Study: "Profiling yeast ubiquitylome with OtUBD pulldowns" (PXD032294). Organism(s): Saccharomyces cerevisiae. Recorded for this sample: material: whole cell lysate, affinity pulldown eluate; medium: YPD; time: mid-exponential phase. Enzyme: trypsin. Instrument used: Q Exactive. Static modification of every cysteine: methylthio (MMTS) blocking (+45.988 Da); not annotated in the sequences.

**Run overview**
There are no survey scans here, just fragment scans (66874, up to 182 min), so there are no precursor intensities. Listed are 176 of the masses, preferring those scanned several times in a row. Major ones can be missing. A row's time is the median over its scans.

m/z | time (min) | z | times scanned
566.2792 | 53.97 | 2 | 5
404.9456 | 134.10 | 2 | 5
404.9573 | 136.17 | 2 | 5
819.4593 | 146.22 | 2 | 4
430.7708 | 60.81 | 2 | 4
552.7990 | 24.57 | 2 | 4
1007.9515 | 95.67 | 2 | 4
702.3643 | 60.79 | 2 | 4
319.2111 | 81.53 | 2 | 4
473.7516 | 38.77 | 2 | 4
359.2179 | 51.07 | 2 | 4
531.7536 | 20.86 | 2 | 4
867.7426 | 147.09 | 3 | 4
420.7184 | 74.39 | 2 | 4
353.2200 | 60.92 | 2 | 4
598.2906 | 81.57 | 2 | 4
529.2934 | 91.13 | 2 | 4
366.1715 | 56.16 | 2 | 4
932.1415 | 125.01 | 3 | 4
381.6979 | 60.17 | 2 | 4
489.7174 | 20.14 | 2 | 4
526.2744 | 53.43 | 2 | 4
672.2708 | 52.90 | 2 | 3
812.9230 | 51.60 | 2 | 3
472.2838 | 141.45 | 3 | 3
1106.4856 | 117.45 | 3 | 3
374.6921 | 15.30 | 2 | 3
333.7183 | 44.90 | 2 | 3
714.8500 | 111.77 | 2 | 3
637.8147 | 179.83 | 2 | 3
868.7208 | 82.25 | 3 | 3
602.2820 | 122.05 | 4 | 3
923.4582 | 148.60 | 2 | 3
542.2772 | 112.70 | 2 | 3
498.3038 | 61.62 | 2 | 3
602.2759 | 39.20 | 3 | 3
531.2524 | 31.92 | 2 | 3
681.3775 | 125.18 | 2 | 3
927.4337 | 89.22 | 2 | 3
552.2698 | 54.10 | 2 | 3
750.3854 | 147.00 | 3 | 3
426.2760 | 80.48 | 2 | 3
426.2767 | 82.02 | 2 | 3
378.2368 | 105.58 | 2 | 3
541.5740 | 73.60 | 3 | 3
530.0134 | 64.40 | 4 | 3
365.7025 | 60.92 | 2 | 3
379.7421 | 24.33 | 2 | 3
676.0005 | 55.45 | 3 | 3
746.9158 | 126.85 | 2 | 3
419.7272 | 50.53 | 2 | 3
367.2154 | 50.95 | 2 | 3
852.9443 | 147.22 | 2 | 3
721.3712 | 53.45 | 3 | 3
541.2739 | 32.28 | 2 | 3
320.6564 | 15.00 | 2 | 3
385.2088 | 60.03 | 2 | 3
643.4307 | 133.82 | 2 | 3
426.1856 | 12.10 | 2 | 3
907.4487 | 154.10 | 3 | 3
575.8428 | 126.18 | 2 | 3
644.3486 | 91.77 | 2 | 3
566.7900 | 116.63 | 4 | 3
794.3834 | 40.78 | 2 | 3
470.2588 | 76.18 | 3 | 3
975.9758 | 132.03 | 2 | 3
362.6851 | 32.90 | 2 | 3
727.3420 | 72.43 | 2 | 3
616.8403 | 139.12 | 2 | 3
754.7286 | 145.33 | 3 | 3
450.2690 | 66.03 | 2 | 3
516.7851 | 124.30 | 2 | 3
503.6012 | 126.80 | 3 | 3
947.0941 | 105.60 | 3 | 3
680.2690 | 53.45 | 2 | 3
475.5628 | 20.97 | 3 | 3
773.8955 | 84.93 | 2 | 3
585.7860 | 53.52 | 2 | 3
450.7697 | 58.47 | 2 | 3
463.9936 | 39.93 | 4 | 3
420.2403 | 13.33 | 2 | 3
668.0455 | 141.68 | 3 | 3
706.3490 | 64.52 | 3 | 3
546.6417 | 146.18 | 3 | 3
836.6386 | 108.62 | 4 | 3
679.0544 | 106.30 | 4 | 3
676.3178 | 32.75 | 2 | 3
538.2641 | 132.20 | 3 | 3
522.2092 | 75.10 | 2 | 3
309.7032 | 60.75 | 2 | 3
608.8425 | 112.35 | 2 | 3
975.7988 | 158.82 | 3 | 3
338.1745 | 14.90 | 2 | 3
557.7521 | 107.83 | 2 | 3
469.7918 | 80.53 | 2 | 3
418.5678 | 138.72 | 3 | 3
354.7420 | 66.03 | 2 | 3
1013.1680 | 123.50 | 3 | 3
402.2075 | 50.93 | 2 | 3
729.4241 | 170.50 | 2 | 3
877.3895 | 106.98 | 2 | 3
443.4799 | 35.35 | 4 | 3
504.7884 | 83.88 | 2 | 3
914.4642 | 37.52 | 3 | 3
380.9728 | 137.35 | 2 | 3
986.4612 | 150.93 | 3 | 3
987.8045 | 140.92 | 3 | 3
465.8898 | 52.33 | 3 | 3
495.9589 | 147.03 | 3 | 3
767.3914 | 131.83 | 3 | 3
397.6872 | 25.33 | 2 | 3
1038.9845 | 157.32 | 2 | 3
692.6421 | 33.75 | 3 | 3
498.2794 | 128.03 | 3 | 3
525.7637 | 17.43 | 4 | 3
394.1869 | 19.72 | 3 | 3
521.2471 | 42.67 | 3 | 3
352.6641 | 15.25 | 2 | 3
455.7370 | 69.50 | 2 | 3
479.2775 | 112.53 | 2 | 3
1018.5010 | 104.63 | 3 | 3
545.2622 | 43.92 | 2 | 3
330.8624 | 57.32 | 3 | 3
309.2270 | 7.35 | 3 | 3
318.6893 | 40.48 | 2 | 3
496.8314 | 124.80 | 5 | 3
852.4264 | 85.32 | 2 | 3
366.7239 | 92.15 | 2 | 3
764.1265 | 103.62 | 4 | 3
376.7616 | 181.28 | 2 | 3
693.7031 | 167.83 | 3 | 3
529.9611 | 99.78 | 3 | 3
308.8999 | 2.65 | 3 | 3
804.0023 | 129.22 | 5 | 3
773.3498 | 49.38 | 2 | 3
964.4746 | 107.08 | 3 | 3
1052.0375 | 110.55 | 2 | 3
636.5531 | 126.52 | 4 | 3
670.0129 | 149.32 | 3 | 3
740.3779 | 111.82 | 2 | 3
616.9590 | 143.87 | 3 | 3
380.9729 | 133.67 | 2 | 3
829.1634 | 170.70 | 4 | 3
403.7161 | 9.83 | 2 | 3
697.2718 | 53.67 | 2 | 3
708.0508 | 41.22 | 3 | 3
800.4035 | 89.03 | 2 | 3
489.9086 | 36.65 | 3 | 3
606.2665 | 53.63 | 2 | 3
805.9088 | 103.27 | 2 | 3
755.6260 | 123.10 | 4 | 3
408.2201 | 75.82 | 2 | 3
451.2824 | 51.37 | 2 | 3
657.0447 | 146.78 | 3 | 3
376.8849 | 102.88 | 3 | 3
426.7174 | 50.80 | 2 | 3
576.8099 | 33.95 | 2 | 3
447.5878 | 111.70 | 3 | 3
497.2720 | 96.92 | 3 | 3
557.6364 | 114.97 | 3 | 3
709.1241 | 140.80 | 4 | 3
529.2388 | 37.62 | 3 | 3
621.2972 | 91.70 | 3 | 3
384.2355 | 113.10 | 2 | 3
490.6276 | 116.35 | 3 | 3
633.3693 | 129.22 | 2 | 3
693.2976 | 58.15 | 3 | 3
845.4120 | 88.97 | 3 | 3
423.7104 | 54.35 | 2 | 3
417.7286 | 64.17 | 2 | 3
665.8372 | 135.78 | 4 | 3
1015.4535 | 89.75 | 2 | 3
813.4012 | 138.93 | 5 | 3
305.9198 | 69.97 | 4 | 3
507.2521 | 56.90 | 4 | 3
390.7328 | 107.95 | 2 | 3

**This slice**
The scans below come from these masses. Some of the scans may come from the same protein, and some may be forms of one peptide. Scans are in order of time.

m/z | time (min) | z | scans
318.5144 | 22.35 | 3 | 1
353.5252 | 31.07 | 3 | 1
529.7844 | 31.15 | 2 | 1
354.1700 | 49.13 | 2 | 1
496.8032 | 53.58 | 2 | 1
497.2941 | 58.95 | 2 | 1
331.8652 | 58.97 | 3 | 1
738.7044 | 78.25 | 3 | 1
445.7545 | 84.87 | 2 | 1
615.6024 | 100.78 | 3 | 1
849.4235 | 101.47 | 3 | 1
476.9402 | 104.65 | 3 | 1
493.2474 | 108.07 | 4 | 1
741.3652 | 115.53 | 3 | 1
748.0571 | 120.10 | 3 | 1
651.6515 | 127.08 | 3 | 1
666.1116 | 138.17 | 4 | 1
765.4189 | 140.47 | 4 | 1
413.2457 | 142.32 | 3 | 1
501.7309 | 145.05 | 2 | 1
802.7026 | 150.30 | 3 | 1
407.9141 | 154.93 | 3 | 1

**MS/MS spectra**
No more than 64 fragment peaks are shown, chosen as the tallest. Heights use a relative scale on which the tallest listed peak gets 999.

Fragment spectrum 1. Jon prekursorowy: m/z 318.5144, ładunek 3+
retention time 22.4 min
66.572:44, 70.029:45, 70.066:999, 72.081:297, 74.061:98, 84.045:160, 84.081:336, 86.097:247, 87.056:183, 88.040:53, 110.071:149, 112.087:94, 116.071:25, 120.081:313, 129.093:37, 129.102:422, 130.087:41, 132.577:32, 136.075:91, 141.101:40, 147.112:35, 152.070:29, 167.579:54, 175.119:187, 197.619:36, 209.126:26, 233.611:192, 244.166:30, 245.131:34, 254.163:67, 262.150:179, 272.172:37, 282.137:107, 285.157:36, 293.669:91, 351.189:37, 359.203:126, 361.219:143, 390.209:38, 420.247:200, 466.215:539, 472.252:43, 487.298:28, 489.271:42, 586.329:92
Peak assignments: 70.066 P immonium, 72.081 V immonium, 84.045 Q-NH3 immonium, 87.056 a1, 112.087 R-NH3 immonium, 175.119 y1, 254.163 internal PR, 262.150 y2, 285.157 y5-NH3++, 293.669 y5++, 361.219 y3, 390.209 b7++, 420.247 y7++, 472.252 y4-NH3, 489.271 y4, 586.329 y5
Proposed sequence: NPRPQVSR
Confidence: confident, 99%
Source protein: Serine/threonine-protein phosphatase PP-Z1 (PPZ1, P26570)

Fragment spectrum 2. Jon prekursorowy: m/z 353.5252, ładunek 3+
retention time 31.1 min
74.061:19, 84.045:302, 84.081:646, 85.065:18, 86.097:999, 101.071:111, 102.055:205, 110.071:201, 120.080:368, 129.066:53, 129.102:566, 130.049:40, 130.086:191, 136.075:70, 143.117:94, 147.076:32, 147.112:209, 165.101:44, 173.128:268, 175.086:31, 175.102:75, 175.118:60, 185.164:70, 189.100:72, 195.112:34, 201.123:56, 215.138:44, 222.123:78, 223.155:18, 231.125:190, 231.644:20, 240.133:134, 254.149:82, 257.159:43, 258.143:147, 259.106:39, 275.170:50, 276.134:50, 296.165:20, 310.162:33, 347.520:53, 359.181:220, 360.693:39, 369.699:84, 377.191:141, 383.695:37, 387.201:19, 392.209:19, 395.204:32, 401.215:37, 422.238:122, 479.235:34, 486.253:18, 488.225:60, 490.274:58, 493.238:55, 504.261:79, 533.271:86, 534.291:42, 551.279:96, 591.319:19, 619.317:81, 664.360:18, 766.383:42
Peak assignments: 74.061 y1++, 84.045 E-H2O immonium, 84.081 K-NH3 immonium, 86.097 L/I immonium, 101.071 Q immonium, 102.055 a1, 110.071 H immonium, 120.080 F immonium, 129.102 y1-H2O, 130.086 y1-NH3, 147.112 y1, 189.100 b3-H2O++, 240.133 b2-H2O, 257.159 y2-H2O, 258.143 b2, 275.170 y2, 276.134 internal FQ, 310.162 b5-H2O++, 347.520 precursor-H2O+++, 377.191 b3-H2O, 383.695 b6-H2O++, 392.209 y6-H2O++, 395.204 b3, 401.215 y6++, 422.238 y3, 490.274 b4-H2O, 533.271 y4-H2O, 551.279 y4, 619.317 b5-H2O, 664.360 y5, 766.383 b6-H2O
Proposed sequence: EKHIEFQK
Confidence: confident, 99%
Source protein: Adenosylhomocysteinase (SAH1, P39954)

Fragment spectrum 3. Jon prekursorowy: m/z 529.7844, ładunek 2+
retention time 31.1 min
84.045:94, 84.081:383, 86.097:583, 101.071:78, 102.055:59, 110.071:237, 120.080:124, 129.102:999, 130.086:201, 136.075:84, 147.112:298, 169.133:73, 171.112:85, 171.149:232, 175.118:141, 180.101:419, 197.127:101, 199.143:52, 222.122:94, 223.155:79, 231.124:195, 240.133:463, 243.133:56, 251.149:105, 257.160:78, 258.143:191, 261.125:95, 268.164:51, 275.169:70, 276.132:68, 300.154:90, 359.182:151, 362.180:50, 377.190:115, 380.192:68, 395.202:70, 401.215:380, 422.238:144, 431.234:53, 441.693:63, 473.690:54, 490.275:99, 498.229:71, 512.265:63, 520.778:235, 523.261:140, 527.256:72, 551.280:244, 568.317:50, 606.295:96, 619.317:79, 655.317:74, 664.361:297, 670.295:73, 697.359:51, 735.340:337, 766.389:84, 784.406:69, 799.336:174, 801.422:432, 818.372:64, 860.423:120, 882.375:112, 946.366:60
The same neutral mass as scan 2, in a different charge state and at about the same time. Shared peaks include scan 2's b2, b3, y1, y2, y3, y4, y5 and y6++.
Peak assignments: 84.045 E-H2O immonium, 84.081 K-NH3 immonium, 86.097 L/I immonium, 101.071 Q immonium, 102.055 a1, 110.071 H immonium, 120.080 F immonium, 129.102 y1-H2O, 130.086 y1-NH3, 147.112 y1, 223.155 internal HI-CO, 240.133 b2-H2O, 243.133 internal IE, 251.149 internal HI, 257.160 y2-H2O, 258.143 b2, 275.169 y2, 276.132 internal FQ, 362.180 internal HIE-H2O, 377.190 b3-H2O, 380.192 internal HIE, 395.202 b3, 401.215 y6++, 422.238 y3, 490.275 b4-H2O, 520.778 precursor-H2O++, 527.256 internal HIEF, 551.280 y4, 619.317 b5-H2O, 664.361 y5, 766.389 b6-H2O, 801.422 y6
Proposed sequence: EKHIEFQK
Confidence: confident, 99%
Source protein: Adenosylhomocysteinase (SAH1, P39954)

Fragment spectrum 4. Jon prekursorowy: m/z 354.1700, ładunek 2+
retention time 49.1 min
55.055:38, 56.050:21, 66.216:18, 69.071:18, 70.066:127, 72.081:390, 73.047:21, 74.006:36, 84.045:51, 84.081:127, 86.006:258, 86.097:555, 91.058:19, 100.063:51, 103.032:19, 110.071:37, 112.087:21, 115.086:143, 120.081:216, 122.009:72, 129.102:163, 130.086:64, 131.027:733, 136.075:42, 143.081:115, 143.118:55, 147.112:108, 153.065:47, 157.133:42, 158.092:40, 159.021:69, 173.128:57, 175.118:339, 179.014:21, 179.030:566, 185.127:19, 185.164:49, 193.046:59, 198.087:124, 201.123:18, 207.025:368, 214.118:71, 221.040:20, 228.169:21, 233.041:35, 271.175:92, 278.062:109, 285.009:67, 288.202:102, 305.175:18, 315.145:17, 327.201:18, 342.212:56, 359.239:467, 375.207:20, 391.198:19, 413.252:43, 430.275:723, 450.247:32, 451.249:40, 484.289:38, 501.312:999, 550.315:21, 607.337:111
Peak assignments: 86.097 L/I immonium, 112.087 R-NH3 immonium, 115.086 internal AA-CO, 143.081 internal AA, 157.133 internal AL-CO, 158.092 y1-NH3, 175.118 y1, 179.030 a2, 185.127 internal AL, 193.046 internal CA-CO, 207.025 b2, 214.118 internal AAA, 221.040 internal CA, 271.175 y2-NH3, 278.062 b3, 288.202 y2, 327.201 internal AAAL, 342.212 y3-NH3, 359.239 y3, 413.252 y4-NH3, 430.275 y4, 484.289 y5-NH3, 501.312 y5
Proposed sequence: GCAAALR
Confidence: confident, 99%
Source protein: Adenosylhomocysteinase (SAH1, P39954)

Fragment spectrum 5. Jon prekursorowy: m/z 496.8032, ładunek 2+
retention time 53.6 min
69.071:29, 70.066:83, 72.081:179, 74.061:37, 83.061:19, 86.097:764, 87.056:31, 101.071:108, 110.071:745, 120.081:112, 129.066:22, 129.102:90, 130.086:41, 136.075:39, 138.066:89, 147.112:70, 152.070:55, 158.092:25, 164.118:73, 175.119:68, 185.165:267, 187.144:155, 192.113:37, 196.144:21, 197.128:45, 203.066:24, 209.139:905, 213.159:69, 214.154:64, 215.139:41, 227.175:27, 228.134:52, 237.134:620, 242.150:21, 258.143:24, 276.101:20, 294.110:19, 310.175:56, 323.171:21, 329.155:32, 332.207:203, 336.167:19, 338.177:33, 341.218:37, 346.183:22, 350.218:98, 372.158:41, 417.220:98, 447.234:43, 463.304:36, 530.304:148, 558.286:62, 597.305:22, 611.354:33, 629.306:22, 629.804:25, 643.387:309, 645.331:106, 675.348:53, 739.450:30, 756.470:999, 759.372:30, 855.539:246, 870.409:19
Peak assignments: 72.081 V immonium, 86.097 L/I immonium, 87.056 N immonium, 110.071 H immonium, 158.092 y1-NH3, 175.119 y1, 185.165 internal VI-CO, 209.139 a2, 213.159 internal VI, 227.175 internal IL, 237.134 b2, 329.155 y3-NH3, 332.207 b3-H2O, 346.183 y3, 350.218 b3, 417.220 y4, 463.304 b4, 530.304 y5, 643.387 y6, 739.450 y7-NH3, 756.470 y7, 855.539 y8
Proposed sequence: HVILLANGR
Confidence: confident, 99%
Source protein: Adenosylhomocysteinase (SAH1, P39954)

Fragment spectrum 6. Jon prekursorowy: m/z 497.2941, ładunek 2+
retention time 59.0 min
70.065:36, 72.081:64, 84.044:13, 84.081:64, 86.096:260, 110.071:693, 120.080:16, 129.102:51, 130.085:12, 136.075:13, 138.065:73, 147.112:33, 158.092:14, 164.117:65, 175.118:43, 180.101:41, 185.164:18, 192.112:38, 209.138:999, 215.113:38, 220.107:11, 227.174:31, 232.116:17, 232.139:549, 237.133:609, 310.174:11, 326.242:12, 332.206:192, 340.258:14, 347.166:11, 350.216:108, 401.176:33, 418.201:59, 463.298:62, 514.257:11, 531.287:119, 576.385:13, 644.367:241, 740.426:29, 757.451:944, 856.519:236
Relative to scan 5, the neutral mass is about 0.98 Da heavier. The peaks in common include that scan's b2, b3, b4 and y1. Shifted by that mass: scan 5's y3 to 347.166, y4 to 418.201, y5 to 531.287, y6 to 644.367, y7 to 757.451.
Peak assignments: 72.081 V immonium, 86.096 L/I immonium, 110.071 H immonium, 158.092 y1-NH3, 175.118 y1, 209.138 a2, 215.113 y2-NH3, 227.174 internal IL, 232.139 y2, 237.133 b2, 326.242 internal VIL, 332.206 b3-H2O, 340.258 internal ILL, 347.166 y3, 350.216 b3, 401.176 y4-NH3, 418.201 y4, 463.298 b4, 514.257 y5-NH3, 531.287 y5, 576.385 b5, 644.367 y6, 740.426 y7-NH3, 757.451 y7, 856.519 y8
Proposed sequence: HVILLAN[Deamidated]GR
Confidence: confident, 99%
Source protein: Adenosylhomocysteinase (SAH1, P39954)

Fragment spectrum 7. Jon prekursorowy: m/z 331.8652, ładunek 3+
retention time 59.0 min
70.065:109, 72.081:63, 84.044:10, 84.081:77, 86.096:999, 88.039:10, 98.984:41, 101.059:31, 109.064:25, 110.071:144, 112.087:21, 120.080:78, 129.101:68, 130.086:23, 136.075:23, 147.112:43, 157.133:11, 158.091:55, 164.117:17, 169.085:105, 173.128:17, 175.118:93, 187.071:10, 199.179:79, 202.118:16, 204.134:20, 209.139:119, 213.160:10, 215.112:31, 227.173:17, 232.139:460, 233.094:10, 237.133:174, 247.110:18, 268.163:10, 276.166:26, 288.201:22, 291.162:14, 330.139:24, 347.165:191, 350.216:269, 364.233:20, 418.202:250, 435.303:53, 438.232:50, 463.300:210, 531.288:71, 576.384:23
Same neutral mass as scan 6, in a different charge state and at about the same time. The peaks in common include scan 6's b3, b4, b5, y1, y2, y3, y4 and y5.
Peak assignments: 72.081 V immonium, 86.096 L/I immonium, 110.071 H immonium, 112.087 R-NH3 immonium, 158.091 y1-NH3, 175.118 y1, 187.071 internal AN[Deamidated], 199.179 internal IL-CO, 209.139 a2, 213.160 internal VI, 215.112 y2-NH3, 227.173 internal IL, 232.139 y2, 237.133 b2, 330.139 y3-NH3, 347.165 y3, 350.216 b3, 418.202 y4, 435.303 a4, 463.300 b4, 531.288 y5, 576.384 b5
Proposed sequence: HVILLAN[Deamidated]GR
Confidence: confident, 99%
Source protein: Adenosylhomocysteinase (SAH1, P39954)

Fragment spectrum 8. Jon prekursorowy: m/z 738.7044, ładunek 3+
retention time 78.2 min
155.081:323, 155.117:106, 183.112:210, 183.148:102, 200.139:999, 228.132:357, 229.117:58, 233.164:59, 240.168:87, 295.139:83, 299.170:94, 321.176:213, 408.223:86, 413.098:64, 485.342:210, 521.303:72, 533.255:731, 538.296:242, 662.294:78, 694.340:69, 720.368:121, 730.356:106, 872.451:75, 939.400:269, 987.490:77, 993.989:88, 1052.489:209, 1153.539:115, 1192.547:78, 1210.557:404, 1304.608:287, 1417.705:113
Peak assignments: 200.139 a2, 228.132 b2, 299.170 b3, 485.342 y4, 987.490 y8, 993.989 y17++, 1210.557 b11-NH3, 1304.608 y11, 1417.705 y12
Proposed sequence: NLALM[Oxidation]THITTDDEEEPIKK
Confidence: probable, 90%
Source protein: DNA-directed RNA polymerase III subunit RPC2 (RET1, P22276)

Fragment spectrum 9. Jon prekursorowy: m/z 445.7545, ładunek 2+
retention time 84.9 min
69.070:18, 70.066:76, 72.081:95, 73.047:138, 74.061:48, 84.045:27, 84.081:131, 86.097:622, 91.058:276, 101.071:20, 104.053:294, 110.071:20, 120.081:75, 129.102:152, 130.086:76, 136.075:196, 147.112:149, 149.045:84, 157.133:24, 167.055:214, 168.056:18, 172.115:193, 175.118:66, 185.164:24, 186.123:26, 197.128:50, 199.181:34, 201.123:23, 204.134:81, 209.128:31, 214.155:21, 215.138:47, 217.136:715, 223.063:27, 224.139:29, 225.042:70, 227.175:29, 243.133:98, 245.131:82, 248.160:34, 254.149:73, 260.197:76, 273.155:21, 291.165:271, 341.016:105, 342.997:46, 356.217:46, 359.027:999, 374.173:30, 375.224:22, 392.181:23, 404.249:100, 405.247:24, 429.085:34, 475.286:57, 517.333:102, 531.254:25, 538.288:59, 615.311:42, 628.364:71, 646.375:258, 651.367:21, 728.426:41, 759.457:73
Peak assignments: 84.045 E-H2O immonium, 84.081 K-NH3 immonium, 86.097 L/I immonium, 104.053 M immonium, 129.102 y1-H2O, 130.086 y1-NH3, 147.112 y1, 186.123 y2-H2O, 199.181 internal LI-CO, 201.123 internal IS, 204.134 y2, 215.138 internal IE-CO, 217.136 a2, 227.175 internal LI, 243.133 internal IE, 245.131 b2, 273.155 y3-H2O, 291.165 y3, 356.217 internal IEL, 374.173 b3, 404.249 y4, 517.333 y5, 628.364 y6-H2O, 646.375 y6, 759.457 y7
Proposed sequence: MIELISGK
Confidence: confident, 99%
Source protein: DNA-directed RNA polymerase III subunit RPC2 (RET1, P22276)

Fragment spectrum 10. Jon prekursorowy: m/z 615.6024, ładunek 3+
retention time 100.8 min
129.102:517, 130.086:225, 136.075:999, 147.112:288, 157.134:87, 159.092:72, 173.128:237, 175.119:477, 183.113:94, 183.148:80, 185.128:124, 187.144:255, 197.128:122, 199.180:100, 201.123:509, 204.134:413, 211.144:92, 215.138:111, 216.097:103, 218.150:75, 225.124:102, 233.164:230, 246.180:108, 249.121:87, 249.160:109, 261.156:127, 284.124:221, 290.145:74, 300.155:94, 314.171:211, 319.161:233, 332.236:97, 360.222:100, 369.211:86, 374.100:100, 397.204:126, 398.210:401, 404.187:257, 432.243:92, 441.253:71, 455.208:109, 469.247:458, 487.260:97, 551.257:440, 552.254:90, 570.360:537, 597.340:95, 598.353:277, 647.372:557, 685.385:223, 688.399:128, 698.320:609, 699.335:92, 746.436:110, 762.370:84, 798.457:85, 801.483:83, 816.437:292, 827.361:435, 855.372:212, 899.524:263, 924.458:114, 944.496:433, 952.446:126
Peak assignments: 136.075 Y immonium, 175.119 y1, 290.145 y2, 404.187 y3, 455.208 b4, 551.257 y4, 698.320 y5, 827.361 y6, 855.372 b8
Proposed sequence: AHM[Oxidation]VVEDGYEFFNDR
Confidence: confident, 99%
Source protein: Serine/threonine-protein phosphatase PP-Z1 (PPZ1, P26570) (or a close relative)

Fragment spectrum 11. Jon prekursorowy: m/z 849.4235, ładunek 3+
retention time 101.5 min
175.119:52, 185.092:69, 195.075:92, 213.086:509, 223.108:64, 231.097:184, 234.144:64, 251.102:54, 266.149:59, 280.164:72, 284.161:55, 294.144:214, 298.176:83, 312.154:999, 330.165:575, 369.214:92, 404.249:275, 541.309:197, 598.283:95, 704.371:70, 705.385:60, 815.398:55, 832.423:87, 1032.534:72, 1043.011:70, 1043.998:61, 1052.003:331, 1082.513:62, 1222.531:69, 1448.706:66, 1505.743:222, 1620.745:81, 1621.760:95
Peak assignments: 185.092 internal PS, 213.086 b2-H2O, 231.097 b2, 234.144 y2, 280.164 internal IPS-H2O, 298.176 internal IPS, 312.154 b3-H2O, 330.165 b3, 369.214 internal PSLA, 404.249 y4, 541.309 y5, 598.283 internal PSLANN[Deamidated], 704.371 y6, 815.398 y7-NH3, 832.423 y7, 1032.534 y9, 1043.011 y20-H2O++, 1052.003 y20++, 1448.706 y13, 1505.743 y14, 1620.745 y15, 1621.760 y15 iso1
Proposed sequence: ETVIPSLANN[Deamidated]GNNSTSIQYHGISK isolated at M+1
Confidence: likely, 80%
Runners-up: ETVIPSLAN[Deamidated]NGNNSTSIQYHGISK isolated at M+1 (unlikely, 5%); something unlisted (unlikely, 15%)
Source protein: RNase MRP subunit (POP6, A6ZV18)

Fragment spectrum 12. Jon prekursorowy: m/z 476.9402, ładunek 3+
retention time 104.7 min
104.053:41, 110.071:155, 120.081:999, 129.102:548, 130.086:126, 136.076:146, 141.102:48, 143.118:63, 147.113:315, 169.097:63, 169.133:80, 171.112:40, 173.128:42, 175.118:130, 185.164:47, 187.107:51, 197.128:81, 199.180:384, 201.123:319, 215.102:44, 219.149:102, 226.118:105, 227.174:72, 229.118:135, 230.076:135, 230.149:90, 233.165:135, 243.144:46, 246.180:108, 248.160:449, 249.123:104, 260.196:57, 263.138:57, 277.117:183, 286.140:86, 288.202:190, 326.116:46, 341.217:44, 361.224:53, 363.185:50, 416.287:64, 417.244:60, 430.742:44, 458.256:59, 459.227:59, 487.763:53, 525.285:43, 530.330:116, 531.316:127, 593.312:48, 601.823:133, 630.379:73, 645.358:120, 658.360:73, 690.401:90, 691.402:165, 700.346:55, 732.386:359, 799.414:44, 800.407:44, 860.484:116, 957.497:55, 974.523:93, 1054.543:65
Peak assignments: 175.118 y1, 199.180 a2, 227.174 b2, 288.202 y2, 417.244 y3, 430.742 y7++, 487.763 y8++, 530.330 y4, 593.312 y10-NH3++, 601.823 y10++, 645.358 y5, 658.360 y11++, 732.386 y6, 860.484 y7, 957.497 y8-NH3, 974.523 y8
Proposed sequence: LLDLNKSDLEIR
Confidence: confident, 99%
Source protein: RNA polymerase-associated protein CTR9 (CTR9, P89105)

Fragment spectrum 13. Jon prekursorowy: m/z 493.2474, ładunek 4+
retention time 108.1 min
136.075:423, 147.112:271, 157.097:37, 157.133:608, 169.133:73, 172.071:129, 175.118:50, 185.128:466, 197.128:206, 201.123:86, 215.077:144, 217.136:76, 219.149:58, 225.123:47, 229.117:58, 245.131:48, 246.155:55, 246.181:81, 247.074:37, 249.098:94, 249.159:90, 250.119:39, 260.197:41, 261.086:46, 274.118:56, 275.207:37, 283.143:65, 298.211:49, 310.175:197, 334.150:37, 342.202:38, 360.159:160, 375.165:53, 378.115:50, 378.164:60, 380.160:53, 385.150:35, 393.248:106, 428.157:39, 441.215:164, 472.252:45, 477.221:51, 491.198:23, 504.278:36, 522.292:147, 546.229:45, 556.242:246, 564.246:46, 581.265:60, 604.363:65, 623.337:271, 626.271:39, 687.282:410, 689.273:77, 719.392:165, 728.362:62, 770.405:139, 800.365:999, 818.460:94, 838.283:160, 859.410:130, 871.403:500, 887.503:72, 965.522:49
Peak assignments: 136.075 Y immonium, 147.112 y1, 249.098 b2-NH3, 275.207 y2, 564.246 b5-NH3, 581.265 b5, 604.363 y5, 719.392 y6, 818.460 y7, 965.522 y8
Proposed sequence: QHLDSFNYFVDTDLKK
Confidence: probable, 90%
Source protein: DNA-directed RNA polymerase III subunit RPC2 (RET1, P22276)

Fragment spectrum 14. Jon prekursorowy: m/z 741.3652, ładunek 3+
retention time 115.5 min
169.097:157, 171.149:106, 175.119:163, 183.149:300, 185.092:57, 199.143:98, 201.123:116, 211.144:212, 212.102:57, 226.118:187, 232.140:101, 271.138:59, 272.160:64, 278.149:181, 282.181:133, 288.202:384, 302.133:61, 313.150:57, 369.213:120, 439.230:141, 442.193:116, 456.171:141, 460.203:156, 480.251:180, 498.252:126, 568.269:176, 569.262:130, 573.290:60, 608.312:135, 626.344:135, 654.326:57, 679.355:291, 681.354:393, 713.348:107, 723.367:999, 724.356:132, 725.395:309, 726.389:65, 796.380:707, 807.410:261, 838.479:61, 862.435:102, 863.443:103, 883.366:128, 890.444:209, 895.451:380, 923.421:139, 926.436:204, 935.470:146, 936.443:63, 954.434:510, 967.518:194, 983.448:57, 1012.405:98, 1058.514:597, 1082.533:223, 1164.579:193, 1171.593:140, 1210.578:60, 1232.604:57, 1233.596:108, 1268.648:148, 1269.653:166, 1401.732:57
Peak assignments: 175.119 y1, 282.181 internal API, 369.213 internal SAPI, 439.230 y3, 568.269 y4, 681.354 y5, 895.451 y7, 926.436 a8, 954.434 b8, 1058.514 y8, 1164.579 b10, 1171.593 y9, 1268.648 y10, 1269.653 y10 iso1
Proposed sequence: LRDM[Oxidation]TYSAPIYVDIEYTR
Confidence: confident, 99%
Source protein: DNA-directed RNA polymerase III subunit RPC2 (RET1, P22276)

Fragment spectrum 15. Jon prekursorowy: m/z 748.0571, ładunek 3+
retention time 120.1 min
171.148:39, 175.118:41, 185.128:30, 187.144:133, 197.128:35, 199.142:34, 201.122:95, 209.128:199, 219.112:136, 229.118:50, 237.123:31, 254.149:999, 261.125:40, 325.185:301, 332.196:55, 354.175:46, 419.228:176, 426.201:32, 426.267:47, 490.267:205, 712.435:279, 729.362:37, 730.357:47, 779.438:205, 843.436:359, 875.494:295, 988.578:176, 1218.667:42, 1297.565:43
Peak assignments: 237.123 y4-NH3++, 354.175 internal PQQ, 426.267 y4-CH4SO, 490.267 y4, 712.435 b6, 729.362 y6-NH3, 779.438 y7-CH4SO, 843.436 y7, 875.494 b7, 988.578 b8
Proposed sequence: RIDTLLYLM[Oxidation]TYPQQPM[Oxidation]VK
Confidence: probable, 90%
Source protein: DNA-directed RNA polymerase III subunit RPC2 (RET1, P22276)

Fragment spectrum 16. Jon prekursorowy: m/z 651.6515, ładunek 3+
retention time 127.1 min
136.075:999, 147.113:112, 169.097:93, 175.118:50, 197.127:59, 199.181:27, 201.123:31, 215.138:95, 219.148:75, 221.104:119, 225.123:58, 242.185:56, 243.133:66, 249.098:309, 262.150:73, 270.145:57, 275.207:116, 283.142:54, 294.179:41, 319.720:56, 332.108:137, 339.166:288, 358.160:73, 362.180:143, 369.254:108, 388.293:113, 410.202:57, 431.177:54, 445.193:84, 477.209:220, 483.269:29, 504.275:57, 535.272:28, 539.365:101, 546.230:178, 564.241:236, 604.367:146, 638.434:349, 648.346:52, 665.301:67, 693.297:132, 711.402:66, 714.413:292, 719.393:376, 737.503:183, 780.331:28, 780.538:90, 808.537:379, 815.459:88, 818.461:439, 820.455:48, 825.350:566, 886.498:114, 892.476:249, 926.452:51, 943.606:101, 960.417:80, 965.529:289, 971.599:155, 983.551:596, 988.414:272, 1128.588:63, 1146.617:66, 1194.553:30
Against scan 13, the neutral mass is about 17.03 Da lighter. The peaks in common include scan 13's y1, y2, y5, y6, y7 and y8. Moved by the same mass: scan 13's b5 to 564.241.
Peak assignments: 136.075 Y immonium, 147.113 y1, 221.104 a2, 242.185 internal LK, 249.098 b2, 275.207 y2, 332.108 internal DTD, 362.180 b3, 388.293 y3, 431.177 internal VDTD, 445.193 internal DTDL, 477.209 b4, 483.269 y8++, 546.230 b5-H2O, 564.241 b5, 604.367 y5, 693.297 b6-H2O, 719.393 y6, 818.461 y7, 825.350 b7, 960.417 a8, 965.529 y8, 988.414 b8, 1128.588 y9
Proposed sequence: [Gln->pyro-Glu]-QHLDSFNYFVDTDLKK
Confidence: confident, 99%
Source protein: DNA-directed RNA polymerase III subunit RPC2 (RET1, P22276)
Probably mixed in: RIAVVVVAYPATPLIESR, 3+, precursor 652.05. Ions: 175.118 y1, 262.150 y2, 504.275 y4, 539.365 b5, 638.434 b6, 714.413 y6, 737.503 b7, 808.537 b8, 815.459 y7, 886.498 y8, 971.599 b9, 983.551 y9, 1146.617 y10

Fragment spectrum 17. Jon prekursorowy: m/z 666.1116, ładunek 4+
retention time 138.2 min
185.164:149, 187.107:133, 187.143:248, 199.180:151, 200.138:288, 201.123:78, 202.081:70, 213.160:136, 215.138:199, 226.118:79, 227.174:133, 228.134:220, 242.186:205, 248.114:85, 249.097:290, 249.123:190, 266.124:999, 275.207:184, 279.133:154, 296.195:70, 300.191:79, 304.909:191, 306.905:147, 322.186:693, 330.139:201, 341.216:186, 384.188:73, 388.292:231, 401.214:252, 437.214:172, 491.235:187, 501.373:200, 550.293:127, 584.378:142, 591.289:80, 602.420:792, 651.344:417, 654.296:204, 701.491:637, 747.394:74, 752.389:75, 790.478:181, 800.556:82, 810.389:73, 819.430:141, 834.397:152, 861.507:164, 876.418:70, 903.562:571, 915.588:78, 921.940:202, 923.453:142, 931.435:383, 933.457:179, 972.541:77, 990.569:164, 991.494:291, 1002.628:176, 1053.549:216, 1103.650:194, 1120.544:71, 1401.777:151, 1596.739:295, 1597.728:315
Peak assignments: 248.114 b2-H2O, 249.097 b2-NH3, 266.124 b2, 275.207 y2, 300.191 internal VVT, 388.292 y3, 491.235 b4, 501.373 y4, 602.420 y5, 654.296 b5, 701.491 y6, 800.556 y7, 810.389 b7, 915.588 y8, 931.435 b16++, 1401.777 y12
Proposed sequence: HQPQYVGLSHILEDEDVVTILKK
Confidence: confident, 99%
Source protein: Ribosome-interacting GTPase 1 (RBG1, P39729)

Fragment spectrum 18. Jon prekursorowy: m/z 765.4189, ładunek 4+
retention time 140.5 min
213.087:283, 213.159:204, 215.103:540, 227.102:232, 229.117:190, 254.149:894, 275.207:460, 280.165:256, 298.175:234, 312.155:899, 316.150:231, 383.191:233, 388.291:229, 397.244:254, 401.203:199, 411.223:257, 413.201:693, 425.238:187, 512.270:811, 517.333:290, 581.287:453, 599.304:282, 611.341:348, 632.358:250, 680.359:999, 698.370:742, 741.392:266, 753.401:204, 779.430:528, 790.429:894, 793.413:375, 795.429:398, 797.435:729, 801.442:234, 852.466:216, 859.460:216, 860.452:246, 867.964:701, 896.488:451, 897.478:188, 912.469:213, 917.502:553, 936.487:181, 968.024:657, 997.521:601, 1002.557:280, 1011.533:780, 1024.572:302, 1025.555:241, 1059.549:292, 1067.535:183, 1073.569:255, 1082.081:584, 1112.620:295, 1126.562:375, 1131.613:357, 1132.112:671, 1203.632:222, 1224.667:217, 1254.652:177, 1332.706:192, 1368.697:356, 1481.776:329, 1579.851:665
Peak assignments: -
Proposed sequence: no reliable match

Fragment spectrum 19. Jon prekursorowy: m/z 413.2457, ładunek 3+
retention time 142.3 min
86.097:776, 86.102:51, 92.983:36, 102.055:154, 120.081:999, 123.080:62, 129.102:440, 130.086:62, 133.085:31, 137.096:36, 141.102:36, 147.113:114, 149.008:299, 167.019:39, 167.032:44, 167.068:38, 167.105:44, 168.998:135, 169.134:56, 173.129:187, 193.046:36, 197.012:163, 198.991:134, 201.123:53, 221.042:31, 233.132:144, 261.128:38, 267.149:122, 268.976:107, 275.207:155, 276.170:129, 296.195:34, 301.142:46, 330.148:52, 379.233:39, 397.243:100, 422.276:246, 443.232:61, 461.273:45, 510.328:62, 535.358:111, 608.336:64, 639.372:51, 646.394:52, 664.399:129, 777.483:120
Peak assignments: 86.097 L/I immonium, 102.055 E immonium, 120.081 F immonium, 129.102 y1-H2O, 130.086 y1-NH3, 147.113 y1, 173.129 internal LS-CO, 201.123 internal LS, 233.132 a2, 261.128 b2, 275.207 y2, 276.170 internal FK, 330.148 b3-H2O, 397.243 b4-CH4SO, 422.276 y3, 443.232 b4-H2O, 510.328 b5-CH4SO, 535.358 y4, 639.372 b6-CH4SO, 646.394 y5-H2O, 664.399 y5, 777.483 y6
Proposed sequence: M[Oxidation]LSILEIFKK
Confidence: confident, 99%
Source protein: RNase MRP subunit (POP6, A6ZV18)

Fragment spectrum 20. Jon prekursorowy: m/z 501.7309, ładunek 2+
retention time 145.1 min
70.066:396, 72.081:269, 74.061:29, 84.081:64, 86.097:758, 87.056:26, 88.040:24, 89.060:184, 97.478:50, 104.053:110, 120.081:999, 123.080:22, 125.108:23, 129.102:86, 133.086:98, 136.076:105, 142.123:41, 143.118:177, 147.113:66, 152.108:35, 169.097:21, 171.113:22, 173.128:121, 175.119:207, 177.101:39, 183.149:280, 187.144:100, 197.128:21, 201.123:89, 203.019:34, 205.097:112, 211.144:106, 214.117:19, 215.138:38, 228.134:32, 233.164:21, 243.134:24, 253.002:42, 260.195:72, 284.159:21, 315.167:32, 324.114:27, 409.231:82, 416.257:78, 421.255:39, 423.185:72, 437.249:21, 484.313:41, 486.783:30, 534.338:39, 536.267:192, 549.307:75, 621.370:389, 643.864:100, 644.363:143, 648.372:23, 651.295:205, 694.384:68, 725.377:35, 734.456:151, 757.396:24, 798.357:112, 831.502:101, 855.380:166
Peak assignments: 72.081 V immonium, 86.097 L/I immonium, 88.040 D immonium, 120.081 F immonium, 175.119 y1, 177.101 a2, 205.097 b2, 324.114 y2, 423.185 y3, 536.267 y4, 651.295 y5, 798.357 y6, 855.380 y7
Proposed sequence: FGFDLVCR
Confidence: confident, 99%
Source protein: Serine/threonine-protein phosphatase PP-Z1 (PPZ1, P26570) (or a close relative)

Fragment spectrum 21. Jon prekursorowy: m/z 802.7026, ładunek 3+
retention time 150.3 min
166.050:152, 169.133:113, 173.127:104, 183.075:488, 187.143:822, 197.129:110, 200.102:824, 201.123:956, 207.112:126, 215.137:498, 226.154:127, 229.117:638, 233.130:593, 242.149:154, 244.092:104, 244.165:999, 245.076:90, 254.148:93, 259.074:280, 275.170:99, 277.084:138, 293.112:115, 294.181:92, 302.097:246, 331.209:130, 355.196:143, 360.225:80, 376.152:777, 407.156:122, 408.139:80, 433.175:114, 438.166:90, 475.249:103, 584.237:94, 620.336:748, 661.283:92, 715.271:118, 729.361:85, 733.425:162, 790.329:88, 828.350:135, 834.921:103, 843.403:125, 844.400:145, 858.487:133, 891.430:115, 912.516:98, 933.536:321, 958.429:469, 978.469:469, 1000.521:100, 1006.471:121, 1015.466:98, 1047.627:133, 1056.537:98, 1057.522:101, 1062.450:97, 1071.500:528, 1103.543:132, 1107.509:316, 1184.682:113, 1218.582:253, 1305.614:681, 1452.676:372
Peak assignments: -
Proposed sequence: unknown

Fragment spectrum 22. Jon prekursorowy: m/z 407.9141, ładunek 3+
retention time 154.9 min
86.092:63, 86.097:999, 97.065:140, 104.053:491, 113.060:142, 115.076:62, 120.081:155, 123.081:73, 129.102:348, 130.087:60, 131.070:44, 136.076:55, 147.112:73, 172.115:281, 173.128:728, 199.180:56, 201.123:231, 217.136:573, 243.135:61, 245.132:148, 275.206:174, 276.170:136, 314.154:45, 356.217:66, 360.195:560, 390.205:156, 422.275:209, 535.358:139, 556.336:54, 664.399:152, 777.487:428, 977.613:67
Against scan 19, this peptide measures about 15.99 Da lighter. Shared peaks include that scan's y1, y2, y3, y4, y5 and y6. Shifted by that mass: scan 19's b2 to 245.132.
Peak assignments: 86.097 L/I immonium, 104.053 M immonium, 120.081 F immonium, 129.102 y1-H2O, 130.087 y1-NH3, 147.112 y1, 173.128 internal LS-CO, 201.123 internal LS, 217.136 a2, 243.135 internal LE, 245.132 b2, 275.206 y2, 276.170 internal FK, 314.154 b3-H2O, 356.217 internal ILE, 390.205 internal EIF, 422.275 y3, 535.358 y4, 664.399 y5, 777.487 y6, 977.613 y8
Proposed sequence: MLSILEIFKK
Confidence: confident, 99%
Source protein: RNase MRP subunit (POP6, A6ZV18)

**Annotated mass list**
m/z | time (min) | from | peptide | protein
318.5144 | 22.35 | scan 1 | NPRPQVSR | PPZ1
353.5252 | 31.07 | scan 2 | EKHIEFQK | SAH1
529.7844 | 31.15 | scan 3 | EKHIEFQK | SAH1
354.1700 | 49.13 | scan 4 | GCAAALR | SAH1
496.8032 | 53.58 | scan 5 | HVILLANGR | SAH1
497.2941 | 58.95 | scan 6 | HVILLAN[Deamidated]GR | SAH1
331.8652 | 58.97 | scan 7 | HVILLAN[Deamidated]GR | SAH1
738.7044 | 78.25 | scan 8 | NLALM[Oxidation]THITTDDEEEPIKK | RET1
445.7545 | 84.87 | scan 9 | MIELISGK | RET1
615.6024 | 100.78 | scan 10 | AHM[Oxidation]VVEDGYEFFNDR | PPZ1 (or a close relative)
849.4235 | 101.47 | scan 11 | ETVIPSLANN[Deamidated]GNNSTSIQYHGISK isolated at M+1 (uncertain) | POP6
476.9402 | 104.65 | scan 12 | LLDLNKSDLEIR | CTR9
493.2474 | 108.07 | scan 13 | QHLDSFNYFVDTDLKK | RET1
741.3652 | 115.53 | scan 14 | LRDM[Oxidation]TYSAPIYVDIEYTR | RET1
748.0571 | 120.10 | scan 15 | RIDTLLYLM[Oxidation]TYPQQPM[Oxidation]VK | RET1
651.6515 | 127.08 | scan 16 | [Gln->pyro-Glu]-QHLDSFNYFVDTDLKK | RET1
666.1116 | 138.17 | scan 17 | HQPQYVGLSHILEDEDVVTILKK | RBG1
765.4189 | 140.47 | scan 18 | not assigned | -
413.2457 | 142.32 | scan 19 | M[Oxidation]LSILEIFKK | POP6
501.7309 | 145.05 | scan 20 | FGFDLVCR | PPZ1 (or a close relative)
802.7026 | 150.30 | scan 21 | not assigned | -
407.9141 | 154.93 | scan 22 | MLSILEIFKK | POP6

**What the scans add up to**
- Scans 1, 10 and 20: 3 peptides of Serine/threonine-protein phosphatase PP-Z1 (PPZ1, P26570). These scans cover residues 21-28 and 594-616 of its 692 residues. 2 of the peptides could also come from a close relative.
- Scans 2, 3, 4, 5, 6 and 7: 3 peptides of Adenosylhomocysteinase (SAH1, P39954). These scans cover residues 230-236, 338-346 and 385-392 of its 449 residues.
- Scans 8, 9, 13, 14, 15 and 16: 5 peptides of DNA-directed RNA polymerase III subunit RPC2 (RET1, P22276). These scans cover residues 60-75, 120-137, 513-531, 720-737 and 958-965 of its 1149 residues.
- Scans 11, 19 and 22: 2 peptides of RNase MRP subunit (POP6, A6ZV18). These scans cover residues 28-51 and 91-100 of its 158 residues.